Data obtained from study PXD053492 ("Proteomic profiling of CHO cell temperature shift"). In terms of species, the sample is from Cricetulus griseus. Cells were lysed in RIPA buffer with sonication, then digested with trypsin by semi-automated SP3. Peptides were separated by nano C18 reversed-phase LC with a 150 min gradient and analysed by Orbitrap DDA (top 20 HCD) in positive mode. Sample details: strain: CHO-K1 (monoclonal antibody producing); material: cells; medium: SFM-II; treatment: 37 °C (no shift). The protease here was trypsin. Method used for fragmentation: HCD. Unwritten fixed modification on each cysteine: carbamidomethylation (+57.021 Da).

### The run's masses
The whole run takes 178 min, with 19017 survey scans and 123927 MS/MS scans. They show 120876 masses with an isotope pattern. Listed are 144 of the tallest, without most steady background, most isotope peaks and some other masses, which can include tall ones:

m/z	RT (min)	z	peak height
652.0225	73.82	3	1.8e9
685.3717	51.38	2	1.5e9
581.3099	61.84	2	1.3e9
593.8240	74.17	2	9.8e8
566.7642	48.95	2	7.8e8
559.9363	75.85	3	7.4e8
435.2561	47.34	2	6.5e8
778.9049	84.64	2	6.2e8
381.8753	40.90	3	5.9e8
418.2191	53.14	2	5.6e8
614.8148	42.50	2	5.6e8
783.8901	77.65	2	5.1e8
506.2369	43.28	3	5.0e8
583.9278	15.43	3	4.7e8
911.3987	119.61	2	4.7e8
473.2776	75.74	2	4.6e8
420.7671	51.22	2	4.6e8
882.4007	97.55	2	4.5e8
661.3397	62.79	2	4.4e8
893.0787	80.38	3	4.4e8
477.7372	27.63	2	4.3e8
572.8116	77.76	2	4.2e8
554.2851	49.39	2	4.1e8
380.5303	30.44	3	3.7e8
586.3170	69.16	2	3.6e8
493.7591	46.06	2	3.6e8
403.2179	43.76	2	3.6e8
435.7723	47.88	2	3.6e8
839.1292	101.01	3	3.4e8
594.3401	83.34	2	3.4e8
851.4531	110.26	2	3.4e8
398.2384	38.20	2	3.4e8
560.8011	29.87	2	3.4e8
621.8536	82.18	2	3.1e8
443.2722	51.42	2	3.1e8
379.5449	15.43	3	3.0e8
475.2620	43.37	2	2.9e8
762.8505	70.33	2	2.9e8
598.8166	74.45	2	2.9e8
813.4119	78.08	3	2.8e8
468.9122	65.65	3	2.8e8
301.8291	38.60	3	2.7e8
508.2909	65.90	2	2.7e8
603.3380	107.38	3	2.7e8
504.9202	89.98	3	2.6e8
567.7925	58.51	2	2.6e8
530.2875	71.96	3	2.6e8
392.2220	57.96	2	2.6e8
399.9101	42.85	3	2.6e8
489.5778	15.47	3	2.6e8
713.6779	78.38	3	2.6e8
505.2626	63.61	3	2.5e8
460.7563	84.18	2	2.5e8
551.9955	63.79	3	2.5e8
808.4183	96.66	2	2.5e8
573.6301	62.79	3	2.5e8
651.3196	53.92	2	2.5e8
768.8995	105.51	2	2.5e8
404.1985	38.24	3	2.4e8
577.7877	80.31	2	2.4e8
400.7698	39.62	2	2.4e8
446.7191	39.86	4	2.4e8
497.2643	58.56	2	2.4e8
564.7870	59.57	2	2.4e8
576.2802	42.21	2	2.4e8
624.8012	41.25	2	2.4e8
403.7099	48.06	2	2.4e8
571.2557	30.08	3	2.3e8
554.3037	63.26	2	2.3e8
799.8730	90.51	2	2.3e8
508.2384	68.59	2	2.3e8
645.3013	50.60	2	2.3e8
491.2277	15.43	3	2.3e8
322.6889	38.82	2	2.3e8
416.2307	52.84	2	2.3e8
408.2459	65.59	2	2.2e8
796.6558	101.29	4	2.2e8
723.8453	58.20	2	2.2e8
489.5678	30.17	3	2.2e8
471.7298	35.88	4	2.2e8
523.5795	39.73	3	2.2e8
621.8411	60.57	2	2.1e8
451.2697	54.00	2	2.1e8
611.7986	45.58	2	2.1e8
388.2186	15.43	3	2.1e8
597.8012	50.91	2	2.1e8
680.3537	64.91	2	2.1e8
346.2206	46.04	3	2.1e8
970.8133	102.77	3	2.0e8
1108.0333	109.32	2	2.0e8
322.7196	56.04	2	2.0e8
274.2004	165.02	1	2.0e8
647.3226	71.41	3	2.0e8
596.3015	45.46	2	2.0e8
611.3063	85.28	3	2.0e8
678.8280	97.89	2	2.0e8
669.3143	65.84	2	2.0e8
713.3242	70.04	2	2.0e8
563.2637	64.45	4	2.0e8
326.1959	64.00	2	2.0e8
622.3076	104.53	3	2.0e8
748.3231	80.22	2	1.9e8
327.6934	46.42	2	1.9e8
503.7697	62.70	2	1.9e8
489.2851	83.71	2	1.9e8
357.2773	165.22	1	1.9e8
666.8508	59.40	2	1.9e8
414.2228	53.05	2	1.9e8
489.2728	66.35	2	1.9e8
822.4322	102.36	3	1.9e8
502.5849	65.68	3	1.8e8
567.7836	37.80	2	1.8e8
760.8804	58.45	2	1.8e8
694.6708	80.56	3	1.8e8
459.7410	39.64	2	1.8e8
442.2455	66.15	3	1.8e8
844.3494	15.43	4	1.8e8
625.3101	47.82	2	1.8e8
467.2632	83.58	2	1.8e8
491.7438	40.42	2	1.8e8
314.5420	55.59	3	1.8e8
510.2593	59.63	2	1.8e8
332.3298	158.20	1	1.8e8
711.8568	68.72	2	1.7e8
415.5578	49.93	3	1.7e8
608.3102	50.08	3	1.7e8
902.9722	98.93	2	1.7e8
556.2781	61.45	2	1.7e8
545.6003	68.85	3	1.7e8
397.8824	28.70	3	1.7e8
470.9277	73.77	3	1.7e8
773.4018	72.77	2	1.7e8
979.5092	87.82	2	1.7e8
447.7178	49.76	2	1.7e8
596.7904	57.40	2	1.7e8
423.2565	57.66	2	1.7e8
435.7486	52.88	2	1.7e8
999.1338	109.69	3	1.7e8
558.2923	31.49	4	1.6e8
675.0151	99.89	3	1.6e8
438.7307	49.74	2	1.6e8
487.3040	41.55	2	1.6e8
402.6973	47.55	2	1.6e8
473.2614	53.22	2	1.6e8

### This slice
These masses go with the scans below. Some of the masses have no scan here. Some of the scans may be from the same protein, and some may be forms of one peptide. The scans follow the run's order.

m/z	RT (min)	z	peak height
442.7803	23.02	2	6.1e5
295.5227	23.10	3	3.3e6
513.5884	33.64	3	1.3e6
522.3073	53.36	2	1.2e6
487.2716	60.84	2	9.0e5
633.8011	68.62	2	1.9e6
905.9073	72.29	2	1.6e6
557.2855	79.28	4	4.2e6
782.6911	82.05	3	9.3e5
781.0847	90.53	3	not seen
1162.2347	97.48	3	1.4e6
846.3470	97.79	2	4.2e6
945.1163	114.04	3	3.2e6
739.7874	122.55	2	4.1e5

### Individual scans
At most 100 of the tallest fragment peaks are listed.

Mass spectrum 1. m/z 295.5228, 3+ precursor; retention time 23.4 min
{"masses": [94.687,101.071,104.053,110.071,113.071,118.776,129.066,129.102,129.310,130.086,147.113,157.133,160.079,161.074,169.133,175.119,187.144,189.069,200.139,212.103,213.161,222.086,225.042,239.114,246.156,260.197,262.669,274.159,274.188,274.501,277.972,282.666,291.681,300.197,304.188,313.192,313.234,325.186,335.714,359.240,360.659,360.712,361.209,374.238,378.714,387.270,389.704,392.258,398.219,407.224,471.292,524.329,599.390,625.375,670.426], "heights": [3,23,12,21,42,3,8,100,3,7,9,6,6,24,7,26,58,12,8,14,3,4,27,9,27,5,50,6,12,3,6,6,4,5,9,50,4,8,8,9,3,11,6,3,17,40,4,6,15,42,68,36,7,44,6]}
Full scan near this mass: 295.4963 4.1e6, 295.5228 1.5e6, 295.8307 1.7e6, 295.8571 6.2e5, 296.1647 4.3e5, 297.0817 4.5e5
Candidate: TLAKPNIK (confidence 99%)
Fragment ions:
* 129.102 = y1-H2O
* 130.086 = y1-NH3
* 147.113 = y1
* 187.144 = a2
* 260.197 = y2
* 291.681 = y5-NH3++
* 300.197 = y5++
* 313.192 = b6++
* 325.186 = int. PNI
* 335.714 = y6++
* 374.238 = y3
* 392.258 = y7++
* 471.292 = y4
* 599.390 = y5
* 625.375 = b6
* 670.426 = y6

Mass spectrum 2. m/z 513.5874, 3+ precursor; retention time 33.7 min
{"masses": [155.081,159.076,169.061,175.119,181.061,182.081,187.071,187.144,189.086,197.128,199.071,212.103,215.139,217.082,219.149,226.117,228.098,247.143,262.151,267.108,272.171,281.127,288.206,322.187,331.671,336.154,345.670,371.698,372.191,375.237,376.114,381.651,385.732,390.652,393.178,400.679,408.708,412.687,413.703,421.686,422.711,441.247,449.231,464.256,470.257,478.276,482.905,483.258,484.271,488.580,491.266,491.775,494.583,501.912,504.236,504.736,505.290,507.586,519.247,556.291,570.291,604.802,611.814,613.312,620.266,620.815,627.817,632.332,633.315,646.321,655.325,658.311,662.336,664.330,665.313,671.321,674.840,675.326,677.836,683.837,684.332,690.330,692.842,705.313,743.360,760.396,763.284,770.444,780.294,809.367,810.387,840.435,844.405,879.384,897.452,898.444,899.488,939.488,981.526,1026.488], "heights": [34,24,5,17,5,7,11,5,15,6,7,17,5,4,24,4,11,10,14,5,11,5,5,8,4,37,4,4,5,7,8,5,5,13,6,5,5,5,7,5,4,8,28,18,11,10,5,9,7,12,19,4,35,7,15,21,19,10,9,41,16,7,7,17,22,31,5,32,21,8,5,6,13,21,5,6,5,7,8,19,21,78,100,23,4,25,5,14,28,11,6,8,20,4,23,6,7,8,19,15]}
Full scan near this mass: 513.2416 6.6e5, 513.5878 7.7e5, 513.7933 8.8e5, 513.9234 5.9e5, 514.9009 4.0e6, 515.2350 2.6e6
Candidate: GPGSTLEHQQEISR (confidence 99%)
Fragment ions:
* 155.081 = b2
* 175.119 = y1
* 212.103 = b3
* 262.151 = y2
* 281.127 = b4-H2O
* 371.698 = y6-H2O++
* 372.191 = y6-NH3++
* 375.237 = y3
* 449.231 = y7++
* 494.583 = y13+++
* 507.586 = p-H2O+++
* 570.291 = y9++
* 611.814 = y10-H2O++
* 620.815 = y10++
* 632.332 = y5
* 655.325 = y11-H2O++
* 664.330 = y11++
* 683.837 = y12-H2O++
* 684.332 = y12-NH3++
* 692.842 = y12++
* 743.360 = y6-NH3
* 760.396 = y6
* 897.452 = y7
* 1026.488 = y8

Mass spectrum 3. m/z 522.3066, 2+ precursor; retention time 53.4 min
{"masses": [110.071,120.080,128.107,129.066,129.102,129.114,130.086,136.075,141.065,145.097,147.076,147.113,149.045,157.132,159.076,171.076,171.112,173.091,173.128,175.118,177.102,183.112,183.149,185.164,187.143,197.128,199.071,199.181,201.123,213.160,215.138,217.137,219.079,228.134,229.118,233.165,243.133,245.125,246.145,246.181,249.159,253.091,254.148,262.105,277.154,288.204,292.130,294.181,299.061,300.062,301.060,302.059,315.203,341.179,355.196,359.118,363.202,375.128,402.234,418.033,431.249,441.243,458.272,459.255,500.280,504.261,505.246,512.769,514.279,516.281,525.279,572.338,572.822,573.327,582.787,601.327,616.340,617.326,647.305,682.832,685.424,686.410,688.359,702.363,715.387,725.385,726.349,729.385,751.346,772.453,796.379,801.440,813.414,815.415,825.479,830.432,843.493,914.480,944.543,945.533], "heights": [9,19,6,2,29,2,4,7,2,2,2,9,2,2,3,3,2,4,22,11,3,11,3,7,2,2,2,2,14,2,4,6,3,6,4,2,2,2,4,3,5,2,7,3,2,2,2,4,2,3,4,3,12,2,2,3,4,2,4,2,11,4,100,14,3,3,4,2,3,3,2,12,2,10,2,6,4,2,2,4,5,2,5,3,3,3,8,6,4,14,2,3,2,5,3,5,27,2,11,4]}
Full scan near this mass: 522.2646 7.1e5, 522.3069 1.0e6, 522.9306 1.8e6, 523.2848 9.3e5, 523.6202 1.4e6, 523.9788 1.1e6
Candidate: VTASLLGSPAK (confidence 99%)
Fragment ions:
* 129.102 = y1-H2O
* 130.086 = y1-NH3
* 147.113 = y1
* 173.128 = a2
* 183.112 = b2-H2O
* 201.123 = b2
* 254.148 = b3-H2O
* 315.203 = y3
* 341.179 = b4-H2O
* 355.196 = int. LGSP
* 402.234 = y4
* 441.243 = y5-H2O
* 459.255 = y5
* 572.338 = y6
* 685.424 = y7
* 772.453 = y8
* 825.479 = y9-H2O
* 843.493 = y9
* 944.543 = y10

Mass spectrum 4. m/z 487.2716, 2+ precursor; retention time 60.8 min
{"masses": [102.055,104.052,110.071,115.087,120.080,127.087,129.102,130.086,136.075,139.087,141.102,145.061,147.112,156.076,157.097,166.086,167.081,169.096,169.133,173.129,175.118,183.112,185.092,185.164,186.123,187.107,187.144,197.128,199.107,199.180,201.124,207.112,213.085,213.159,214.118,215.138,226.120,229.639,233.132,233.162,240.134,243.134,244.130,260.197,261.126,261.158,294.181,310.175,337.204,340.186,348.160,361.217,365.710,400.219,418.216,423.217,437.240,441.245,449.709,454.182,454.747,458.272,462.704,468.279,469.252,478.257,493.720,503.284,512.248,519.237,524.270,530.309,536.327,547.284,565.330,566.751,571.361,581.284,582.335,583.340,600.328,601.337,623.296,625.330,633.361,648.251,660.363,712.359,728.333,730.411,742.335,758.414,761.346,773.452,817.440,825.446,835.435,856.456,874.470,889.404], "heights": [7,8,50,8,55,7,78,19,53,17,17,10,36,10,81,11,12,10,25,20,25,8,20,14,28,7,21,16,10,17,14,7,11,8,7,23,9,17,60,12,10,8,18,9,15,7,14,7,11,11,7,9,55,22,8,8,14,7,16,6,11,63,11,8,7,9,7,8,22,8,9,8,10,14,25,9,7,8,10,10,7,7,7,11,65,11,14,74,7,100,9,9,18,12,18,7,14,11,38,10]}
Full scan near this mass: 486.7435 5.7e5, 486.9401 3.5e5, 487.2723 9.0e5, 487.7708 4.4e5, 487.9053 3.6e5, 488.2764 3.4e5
Candidate: VGSPPLEKF (confidence 99%)
Fragment ions:
* 102.055 = imm(E)
* 120.080 = imm(F)
* 129.102 = a2
* 139.087 = b2-H2O
* 157.097 = b2
* 166.086 = y1
* 226.120 = b3-H2O
* 244.130 = b3
* 294.181 = y2
* 340.186 = int. PLE
* 365.710 = y6++
* 400.219 = y7-H2O++
* 437.240 = int. PPLE
* 468.279 = int. PLEK
* 565.330 = int. PPLEK
* 633.361 = y5
* 730.411 = y6
* 817.440 = y7
* 856.456 = y8-H2O
* 874.470 = y8

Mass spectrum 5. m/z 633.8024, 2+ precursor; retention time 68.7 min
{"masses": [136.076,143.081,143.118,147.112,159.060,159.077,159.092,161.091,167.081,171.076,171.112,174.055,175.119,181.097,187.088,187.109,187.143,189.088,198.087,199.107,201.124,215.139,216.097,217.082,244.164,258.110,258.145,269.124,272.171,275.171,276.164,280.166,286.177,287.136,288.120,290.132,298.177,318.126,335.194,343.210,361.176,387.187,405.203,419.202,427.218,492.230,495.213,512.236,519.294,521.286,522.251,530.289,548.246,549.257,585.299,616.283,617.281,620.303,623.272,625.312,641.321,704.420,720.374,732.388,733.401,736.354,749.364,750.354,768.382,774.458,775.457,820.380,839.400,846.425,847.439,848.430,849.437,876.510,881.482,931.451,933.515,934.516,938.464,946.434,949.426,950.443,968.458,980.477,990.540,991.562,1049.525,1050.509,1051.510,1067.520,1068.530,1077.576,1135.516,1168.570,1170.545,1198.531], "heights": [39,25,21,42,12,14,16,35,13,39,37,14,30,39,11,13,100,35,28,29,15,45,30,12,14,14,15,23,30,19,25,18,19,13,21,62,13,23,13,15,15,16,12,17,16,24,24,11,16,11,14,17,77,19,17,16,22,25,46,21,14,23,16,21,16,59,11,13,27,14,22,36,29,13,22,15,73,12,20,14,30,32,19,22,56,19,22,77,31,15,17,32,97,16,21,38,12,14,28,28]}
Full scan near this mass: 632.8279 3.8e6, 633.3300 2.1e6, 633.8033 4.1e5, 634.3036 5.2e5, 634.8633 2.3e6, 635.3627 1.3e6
Candidate: GASAMLIMSEEK (confidence 99%)
Fragment ions:
* 147.112 = y1
* 198.087 = b3-H2O
* 216.097 = b3
* 258.145 = y2-H2O
* 269.124 = b4-H2O
* 287.136 = b4
* 387.187 = y3-H2O
* 405.203 = y3
* 492.230 = y4
* 623.272 = y5
* 736.354 = y6
* 849.437 = y7
* 980.477 = y8
* 1051.510 = y9

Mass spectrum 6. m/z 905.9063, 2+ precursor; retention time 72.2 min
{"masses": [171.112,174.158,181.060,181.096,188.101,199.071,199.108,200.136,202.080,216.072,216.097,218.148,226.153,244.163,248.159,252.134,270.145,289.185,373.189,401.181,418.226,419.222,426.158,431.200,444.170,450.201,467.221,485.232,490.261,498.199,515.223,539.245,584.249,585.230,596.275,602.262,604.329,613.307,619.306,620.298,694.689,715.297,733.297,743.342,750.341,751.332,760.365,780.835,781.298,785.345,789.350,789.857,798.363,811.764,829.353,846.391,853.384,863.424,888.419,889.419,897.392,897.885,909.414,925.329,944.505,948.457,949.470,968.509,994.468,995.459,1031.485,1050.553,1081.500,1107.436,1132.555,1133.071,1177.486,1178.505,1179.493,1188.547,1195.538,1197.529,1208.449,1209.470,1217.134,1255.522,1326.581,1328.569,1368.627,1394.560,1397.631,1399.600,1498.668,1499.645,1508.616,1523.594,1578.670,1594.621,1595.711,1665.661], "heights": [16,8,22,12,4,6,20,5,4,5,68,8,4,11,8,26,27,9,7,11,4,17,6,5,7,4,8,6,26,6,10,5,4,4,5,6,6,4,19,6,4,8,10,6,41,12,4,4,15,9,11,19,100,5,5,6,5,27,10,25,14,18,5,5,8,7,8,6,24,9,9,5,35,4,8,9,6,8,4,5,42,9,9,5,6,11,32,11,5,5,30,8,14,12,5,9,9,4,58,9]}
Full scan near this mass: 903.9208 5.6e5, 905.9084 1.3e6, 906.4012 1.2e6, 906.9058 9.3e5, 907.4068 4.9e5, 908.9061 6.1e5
Candidate: SQPTAMNSMIMEAGNTK (confidence 99%)
Fragment ions:
* 171.112 = int. PT-CO
* 181.096 = int. PT-H2O
* 188.101 = a2
* 199.071 = b2-NH3
* 199.108 = int. PT
* 202.080 = int. NS
* 216.097 = b2
* 248.159 = y2
* 252.134 = int. PTA-H2O
* 270.145 = int. PTA
* 401.181 = int. PTAM
* 419.222 = y4
* 467.221 = b5-H2O
* 485.232 = b5
* 490.261 = y5
* 515.223 = int. PTAMN
* 602.262 = int. PTAMNS
* 619.306 = y6
* 750.341 = y7
* 789.350 = y15-H2O++
* 789.857 = y15-NH3++
* 798.363 = y15++
* 846.391 = y8-NH3
* 853.384 = y16-H2O++
* 863.424 = y8
* 897.392 = p-NH3++
* 994.468 = y9
* 1081.500 = y10
* 1178.505 = y11-NH3
* 1195.538 = y11
* 1326.581 = y12
* 1397.631 = y13
* 1498.668 = y14
* 1595.711 = y15

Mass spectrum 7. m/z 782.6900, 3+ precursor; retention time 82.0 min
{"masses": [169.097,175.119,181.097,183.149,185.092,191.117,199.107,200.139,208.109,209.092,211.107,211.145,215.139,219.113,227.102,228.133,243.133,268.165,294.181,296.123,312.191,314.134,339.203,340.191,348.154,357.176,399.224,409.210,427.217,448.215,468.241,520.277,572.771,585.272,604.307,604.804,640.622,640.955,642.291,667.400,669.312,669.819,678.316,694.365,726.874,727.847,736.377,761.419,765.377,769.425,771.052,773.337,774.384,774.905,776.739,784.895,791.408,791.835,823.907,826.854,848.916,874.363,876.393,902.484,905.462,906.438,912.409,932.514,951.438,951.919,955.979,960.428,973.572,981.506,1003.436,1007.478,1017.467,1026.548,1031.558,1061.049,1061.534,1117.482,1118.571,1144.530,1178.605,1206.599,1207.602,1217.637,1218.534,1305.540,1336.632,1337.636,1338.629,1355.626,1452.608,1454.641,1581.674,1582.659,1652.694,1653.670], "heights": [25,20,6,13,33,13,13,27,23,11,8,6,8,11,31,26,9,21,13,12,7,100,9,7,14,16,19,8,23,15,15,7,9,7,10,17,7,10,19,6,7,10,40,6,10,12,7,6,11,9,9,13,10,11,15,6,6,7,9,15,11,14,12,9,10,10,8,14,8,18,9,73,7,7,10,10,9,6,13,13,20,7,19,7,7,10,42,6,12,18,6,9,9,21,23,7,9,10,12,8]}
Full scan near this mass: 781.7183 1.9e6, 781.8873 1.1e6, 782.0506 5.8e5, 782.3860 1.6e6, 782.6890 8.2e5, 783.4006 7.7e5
Candidate: SPELPAVAEFSTNETMGHSADR (confidence 99%)
Fragment ions:
* 175.119 = y1
* 181.097 = y3++
* 185.092 = b2
* 268.165 = int. PAV
* 296.123 = b3-H2O
* 314.134 = b3
* 339.203 = int. PAVA
* 348.154 = int. AEF
* 399.224 = a4
* 409.210 = b4-H2O
* 427.217 = b4
* 448.215 = y4
* 468.241 = int. PAVAE
* 585.272 = y5
* 642.291 = y6
* 678.316 = y19+++
* 694.365 = b7
* 773.337 = y7
* 826.854 = y15++
* 876.393 = y16++
* 951.438 = y18-H2O++
* 951.919 = y18-NH3++
* 960.428 = y18++
* 1003.436 = y9
* 1117.482 = y10
* 1218.534 = y11
* 1305.540 = y12
* 1452.608 = y13
* 1581.674 = y14
* 1652.694 = y15

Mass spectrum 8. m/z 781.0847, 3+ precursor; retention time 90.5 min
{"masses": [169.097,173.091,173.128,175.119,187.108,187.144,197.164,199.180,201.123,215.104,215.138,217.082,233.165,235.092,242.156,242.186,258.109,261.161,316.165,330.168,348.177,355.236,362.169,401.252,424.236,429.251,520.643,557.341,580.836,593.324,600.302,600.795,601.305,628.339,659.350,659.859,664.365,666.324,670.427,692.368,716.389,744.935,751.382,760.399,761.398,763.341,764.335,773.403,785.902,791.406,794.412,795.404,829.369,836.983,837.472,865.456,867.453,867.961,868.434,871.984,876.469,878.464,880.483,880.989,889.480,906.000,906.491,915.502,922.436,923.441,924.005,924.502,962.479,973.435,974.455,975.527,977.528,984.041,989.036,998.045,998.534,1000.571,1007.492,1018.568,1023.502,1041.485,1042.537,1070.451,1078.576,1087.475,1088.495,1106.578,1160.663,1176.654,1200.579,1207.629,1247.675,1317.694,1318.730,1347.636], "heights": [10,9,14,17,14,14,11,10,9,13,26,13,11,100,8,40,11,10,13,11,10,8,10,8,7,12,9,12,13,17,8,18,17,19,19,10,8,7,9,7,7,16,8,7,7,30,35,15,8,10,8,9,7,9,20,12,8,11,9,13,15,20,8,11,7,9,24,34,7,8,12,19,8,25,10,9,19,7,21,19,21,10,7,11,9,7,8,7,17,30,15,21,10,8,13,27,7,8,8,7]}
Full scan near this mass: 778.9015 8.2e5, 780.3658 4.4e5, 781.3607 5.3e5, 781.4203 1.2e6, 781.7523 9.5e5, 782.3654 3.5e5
Candidate: LKPAFIKPYGTVTAANSSFLTD (confidence 90%)
Fragment ions:
* 217.082 = y2-H2O
* 235.092 = y2
* 242.186 = b2
* 316.165 = int. PAF
* 330.168 = y3-H2O
* 348.177 = y3
* 429.251 = int. PAFI
* 557.341 = b5
* 670.427 = b6
* 836.983 = b16++
* 871.984 = b17-NH3++
* 880.483 = b17++
* 880.989 = b17++ 13C
* 915.502 = b18-NH3++
* 924.005 = b18++
* 924.502 = b18++ 13C
* 989.036 = b19-NH3++

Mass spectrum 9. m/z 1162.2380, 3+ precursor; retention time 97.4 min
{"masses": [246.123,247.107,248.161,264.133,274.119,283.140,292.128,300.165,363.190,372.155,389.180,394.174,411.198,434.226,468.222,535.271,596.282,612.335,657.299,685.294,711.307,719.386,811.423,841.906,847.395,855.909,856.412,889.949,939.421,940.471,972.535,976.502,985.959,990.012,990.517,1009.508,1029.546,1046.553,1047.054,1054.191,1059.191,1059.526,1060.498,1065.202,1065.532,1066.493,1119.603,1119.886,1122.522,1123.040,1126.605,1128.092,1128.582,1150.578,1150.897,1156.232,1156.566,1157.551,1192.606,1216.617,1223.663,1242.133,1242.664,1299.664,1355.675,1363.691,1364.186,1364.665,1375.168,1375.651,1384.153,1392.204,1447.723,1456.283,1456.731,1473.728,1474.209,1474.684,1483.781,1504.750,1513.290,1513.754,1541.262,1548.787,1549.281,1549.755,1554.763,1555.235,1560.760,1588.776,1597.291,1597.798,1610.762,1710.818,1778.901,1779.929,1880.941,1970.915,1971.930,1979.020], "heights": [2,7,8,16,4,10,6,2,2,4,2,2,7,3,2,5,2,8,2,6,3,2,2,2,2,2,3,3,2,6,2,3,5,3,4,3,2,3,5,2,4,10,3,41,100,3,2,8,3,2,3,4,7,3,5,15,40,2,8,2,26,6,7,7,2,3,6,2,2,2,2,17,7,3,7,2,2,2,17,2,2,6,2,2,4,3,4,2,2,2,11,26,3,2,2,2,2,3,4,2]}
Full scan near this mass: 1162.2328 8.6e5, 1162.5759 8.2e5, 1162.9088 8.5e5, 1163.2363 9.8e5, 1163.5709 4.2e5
Candidate: QYPANQGQDVEYLVTGTHPYPPGPGVALTADTK (confidence 99%)
Fragment ions:
* 248.161 = y2
* 264.133 = a2
* 274.119 = b2-H2O
* 283.140 = int. PAN
* 292.128 = b2
* 363.190 = y3
* 372.155 = b3-NH3
* 389.180 = b3
* 411.198 = int. PANQ
* 434.226 = y4
* 468.222 = int. PANQG
* 535.271 = y5
* 612.335 = y13++
* 685.294 = b6-NH3
* 719.386 = y7
* 889.949 = y18++
* 940.471 = y19++
* 972.535 = y10
* 990.012 = y20++
* 990.517 = y20++ 13C
* 1029.546 = y11
* 1046.553 = y21++
* 1047.054 = y21++ 13C
* 1065.202 = y31+++
* 1065.532 = y31+++ 13C
* 1122.522 = b20-H2O++
* 1126.605 = y12
* 1128.092 = y22++
* 1156.232 = p-H2O+++
* 1156.566 = p-NH3+++
* 1192.606 = y23++
* 1223.663 = y13
* 1242.133 = y24++
* 1299.664 = y25++
* 1363.691 = y26++
* 1364.186 = y26++ 13C
* 1375.168 = b26-NH3++
* 1392.204 = y27++
* 1447.723 = y28-NH3++
* 1483.781 = y15
* 1504.750 = y29-NH3++
* 1548.787 = y30++
* 1549.281 = y30++ 13C
* 1588.776 = y31-NH3++
* 1597.291 = y31++
* 1597.798 = y31++ 13C
* 1610.762 = b31-NH3++
* 1778.901 = y18
* 1979.020 = y20

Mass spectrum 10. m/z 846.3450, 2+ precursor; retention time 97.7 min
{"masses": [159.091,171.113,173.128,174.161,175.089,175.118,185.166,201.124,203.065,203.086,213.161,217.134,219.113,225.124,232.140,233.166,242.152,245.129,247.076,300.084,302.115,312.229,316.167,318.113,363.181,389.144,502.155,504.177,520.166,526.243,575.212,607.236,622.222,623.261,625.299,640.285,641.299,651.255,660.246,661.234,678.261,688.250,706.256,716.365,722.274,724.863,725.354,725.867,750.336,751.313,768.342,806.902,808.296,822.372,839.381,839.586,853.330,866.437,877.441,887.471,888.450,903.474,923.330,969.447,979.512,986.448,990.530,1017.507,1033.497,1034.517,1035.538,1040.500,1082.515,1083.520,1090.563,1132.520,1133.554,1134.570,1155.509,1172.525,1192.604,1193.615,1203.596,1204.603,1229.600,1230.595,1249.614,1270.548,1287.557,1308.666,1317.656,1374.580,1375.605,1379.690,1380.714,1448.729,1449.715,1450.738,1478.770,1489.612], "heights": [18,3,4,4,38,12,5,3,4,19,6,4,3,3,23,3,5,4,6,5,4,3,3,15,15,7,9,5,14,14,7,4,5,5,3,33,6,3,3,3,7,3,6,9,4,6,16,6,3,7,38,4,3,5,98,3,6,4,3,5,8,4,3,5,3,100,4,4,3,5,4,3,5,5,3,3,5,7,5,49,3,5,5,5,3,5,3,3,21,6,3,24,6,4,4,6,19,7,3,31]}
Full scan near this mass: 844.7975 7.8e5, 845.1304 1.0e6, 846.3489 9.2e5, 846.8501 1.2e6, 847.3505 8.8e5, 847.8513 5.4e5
Candidate: AMDSDWFAQNYMGR (confidence 99%)
Fragment ions:
* 159.091 = imm(W)
* 175.089 = a2
* 175.118 = y1
* 203.065 = int. DS
* 203.086 = b2
* 219.113 = int. FA
* 232.140 = y2
* 247.076 = int. MD
* 302.115 = int. DW
* 318.113 = b3
* 363.181 = y3
* 389.144 = int. SDW
* 502.155 = b5-H2O
* 520.166 = b5
* 526.243 = y4
* 623.261 = y5-NH3
* 640.285 = y5
* 706.256 = b6
* 751.313 = y6-NH3
* 768.342 = y6
* 839.381 = y7
* 853.330 = b7
* 986.448 = y8
* 1155.509 = y9-NH3
* 1172.525 = y9
* 1270.548 = y10-NH3
* 1287.557 = y10
* 1374.580 = y11
* 1489.612 = y12

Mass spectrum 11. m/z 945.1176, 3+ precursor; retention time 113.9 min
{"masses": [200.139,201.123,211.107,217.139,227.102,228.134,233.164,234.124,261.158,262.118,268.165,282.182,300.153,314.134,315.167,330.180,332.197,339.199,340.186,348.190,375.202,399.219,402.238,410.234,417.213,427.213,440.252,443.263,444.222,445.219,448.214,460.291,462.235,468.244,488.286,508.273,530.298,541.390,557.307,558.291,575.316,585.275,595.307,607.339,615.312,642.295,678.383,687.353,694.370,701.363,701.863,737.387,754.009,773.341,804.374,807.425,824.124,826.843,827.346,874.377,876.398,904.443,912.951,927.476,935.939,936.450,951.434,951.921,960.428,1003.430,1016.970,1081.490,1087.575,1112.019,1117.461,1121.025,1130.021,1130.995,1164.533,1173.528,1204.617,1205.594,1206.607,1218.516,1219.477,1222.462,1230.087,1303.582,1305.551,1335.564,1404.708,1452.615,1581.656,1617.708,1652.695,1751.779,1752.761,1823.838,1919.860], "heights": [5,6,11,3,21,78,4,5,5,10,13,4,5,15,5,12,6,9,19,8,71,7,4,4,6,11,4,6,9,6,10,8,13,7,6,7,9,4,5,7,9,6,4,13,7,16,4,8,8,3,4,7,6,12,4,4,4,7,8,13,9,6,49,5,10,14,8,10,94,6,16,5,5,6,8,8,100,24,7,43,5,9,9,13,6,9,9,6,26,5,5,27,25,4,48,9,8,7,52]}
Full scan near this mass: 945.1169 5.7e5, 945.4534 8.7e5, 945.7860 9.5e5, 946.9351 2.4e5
Compared with scan 7, the neutral mass is about 487.28 Da heavier. Recurring here: that scan's y11, y12, y13, y14, y15, y15++, y16++ and y18++.
Candidate: LNFLSPELPAVAEFSTNETMGHSADR (confidence 99%)
Fragment ions:
* 200.139 = a2
* 201.123 = int. LS
* 211.107 = b2-NH3
* 227.102 = int. PE
* 228.134 = b2
* 233.164 = int. FL-CO
* 234.124 = int. NF-CO
* 261.158 = int. FL
* 262.118 = int. NF
* 268.165 = int. PAV
* 282.182 = int. LPA
* 300.153 = int. VAE
* 314.134 = int. SPE
* 330.180 = int. FLS-H2O
* 340.186 = int. PEL
* 348.190 = int. FLS
* 375.202 = b3
* 448.214 = y4
* 460.291 = a4
* 462.235 = int. NFLS
* 468.244 = int. PAVAE
* 488.286 = b4
* 508.273 = int. PELPA
* 557.307 = b5-H2O
* 558.291 = b5-NH3
* 575.316 = b5
* 585.275 = y5
* 615.312 = int. PAVAEF
* 642.295 = y6
* 773.341 = y7
* 826.843 = y15++
* 827.346 = y15++ 13C
* 874.377 = y8
* 876.398 = y16++
* 951.434 = y18-H2O++
* 951.921 = y18-NH3++
* 960.428 = y18++
* 1003.430 = y9
* 1016.970 = y19++
* 1081.490 = y20++
* 1117.461 = y10
* 1121.025 = y21-H2O++
* 1130.021 = y21++
* 1164.533 = y22-H2O++
* 1173.528 = y22++
* 1218.516 = y11
* 1230.087 = y23++
* 1305.551 = y12
* 1452.615 = y13
* 1581.656 = y14
* 1652.695 = y15
* 1751.779 = y16
* 1919.860 = y18

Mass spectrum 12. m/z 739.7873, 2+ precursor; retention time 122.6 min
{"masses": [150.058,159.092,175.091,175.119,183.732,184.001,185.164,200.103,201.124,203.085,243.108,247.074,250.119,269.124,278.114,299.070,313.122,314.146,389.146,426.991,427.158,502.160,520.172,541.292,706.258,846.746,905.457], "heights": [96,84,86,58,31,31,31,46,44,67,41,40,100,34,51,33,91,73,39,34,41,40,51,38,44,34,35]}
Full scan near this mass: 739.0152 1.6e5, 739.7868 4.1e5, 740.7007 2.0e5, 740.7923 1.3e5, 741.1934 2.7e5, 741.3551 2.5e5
Relative to scan 10, this peptide measures about 213.12 Da lighter. The peaks in common include that scan's b2, b5 and b6. Shifted by that mass: that scan's y4 to 313.122 (y2 here), y5 to 427.158 (y3 here).
Candidate: AMDSDWFAQNYM (confidence 99%)
Fragment ions:
* 150.058 = y1
* 159.092 = imm(W)
* 175.091 = a2
* 200.103 = int. AQ
* 203.085 = b2
* 243.108 = int. QN
* 247.074 = int. MD
* 250.119 = int. NY-CO
* 278.114 = int. NY
* 313.122 = y2
* 314.146 = int. AQN
* 389.146 = int. SDW
* 427.158 = y3
* 502.160 = b5-H2O
* 520.172 = b5
* 706.258 = b6

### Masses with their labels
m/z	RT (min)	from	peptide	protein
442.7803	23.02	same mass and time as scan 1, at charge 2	TLAKPNIK	Hadhb
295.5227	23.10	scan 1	TLAKPNIK	Hadhb
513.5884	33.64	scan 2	GPGSTLEHQQEISR	Serine/threonine-protein kinase MRCK beta (A0A8C2MFE9)
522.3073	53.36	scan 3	VTASLLGSPAK	Serine/threonine-protein kinase MRCK beta (A0A8C2MFE9)
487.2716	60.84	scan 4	VGSPPLEKF	Hadhb
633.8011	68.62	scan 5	GASAMLIMSEEK	Hadhb
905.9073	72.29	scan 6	SQPTAMNSMIMEAGNTK	Plrg1
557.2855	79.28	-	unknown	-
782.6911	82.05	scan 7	SPELPAVAEFSTNETMGHSADR	Hadhb
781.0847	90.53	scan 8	LKPAFIKPYGTVTAANSSFLTD	Hadhb
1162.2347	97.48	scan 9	QYPANQGQDVEYLVTGTHPYPPGPGVALTADTK	Plrg1
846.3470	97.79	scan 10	AMDSDWFAQNYMGR	Hadhb
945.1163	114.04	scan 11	LNFLSPELPAVAEFSTNETMGHSADR	Hadhb
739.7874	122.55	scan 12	AMDSDWFAQNYM	Hadhb

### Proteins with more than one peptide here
- Scans 1, 4, 5, 7, 8, 10, 11 and 12: 8 peptides of Trifunctional enzyme subunit beta, mitochondrial (Hadhb, A0A8C2MCX5). These scans cover residues 46-53, 205-230, 293-326, 393-406 and 410-418 of its 475 residues.
- Scans 2 and 3: 2 peptides of Serine/threonine-protein kinase MRCK beta (A0A8C2MFE9). These scans cover residues 672-685 and 1179-1189 of its 1714 residues.
- Scans 6 and 9: 2 peptides of Pleiotropic regulator 1 (Plrg1, A0A8C2M149). These scans cover residues 95-127 and 171-187 of its 528 residues.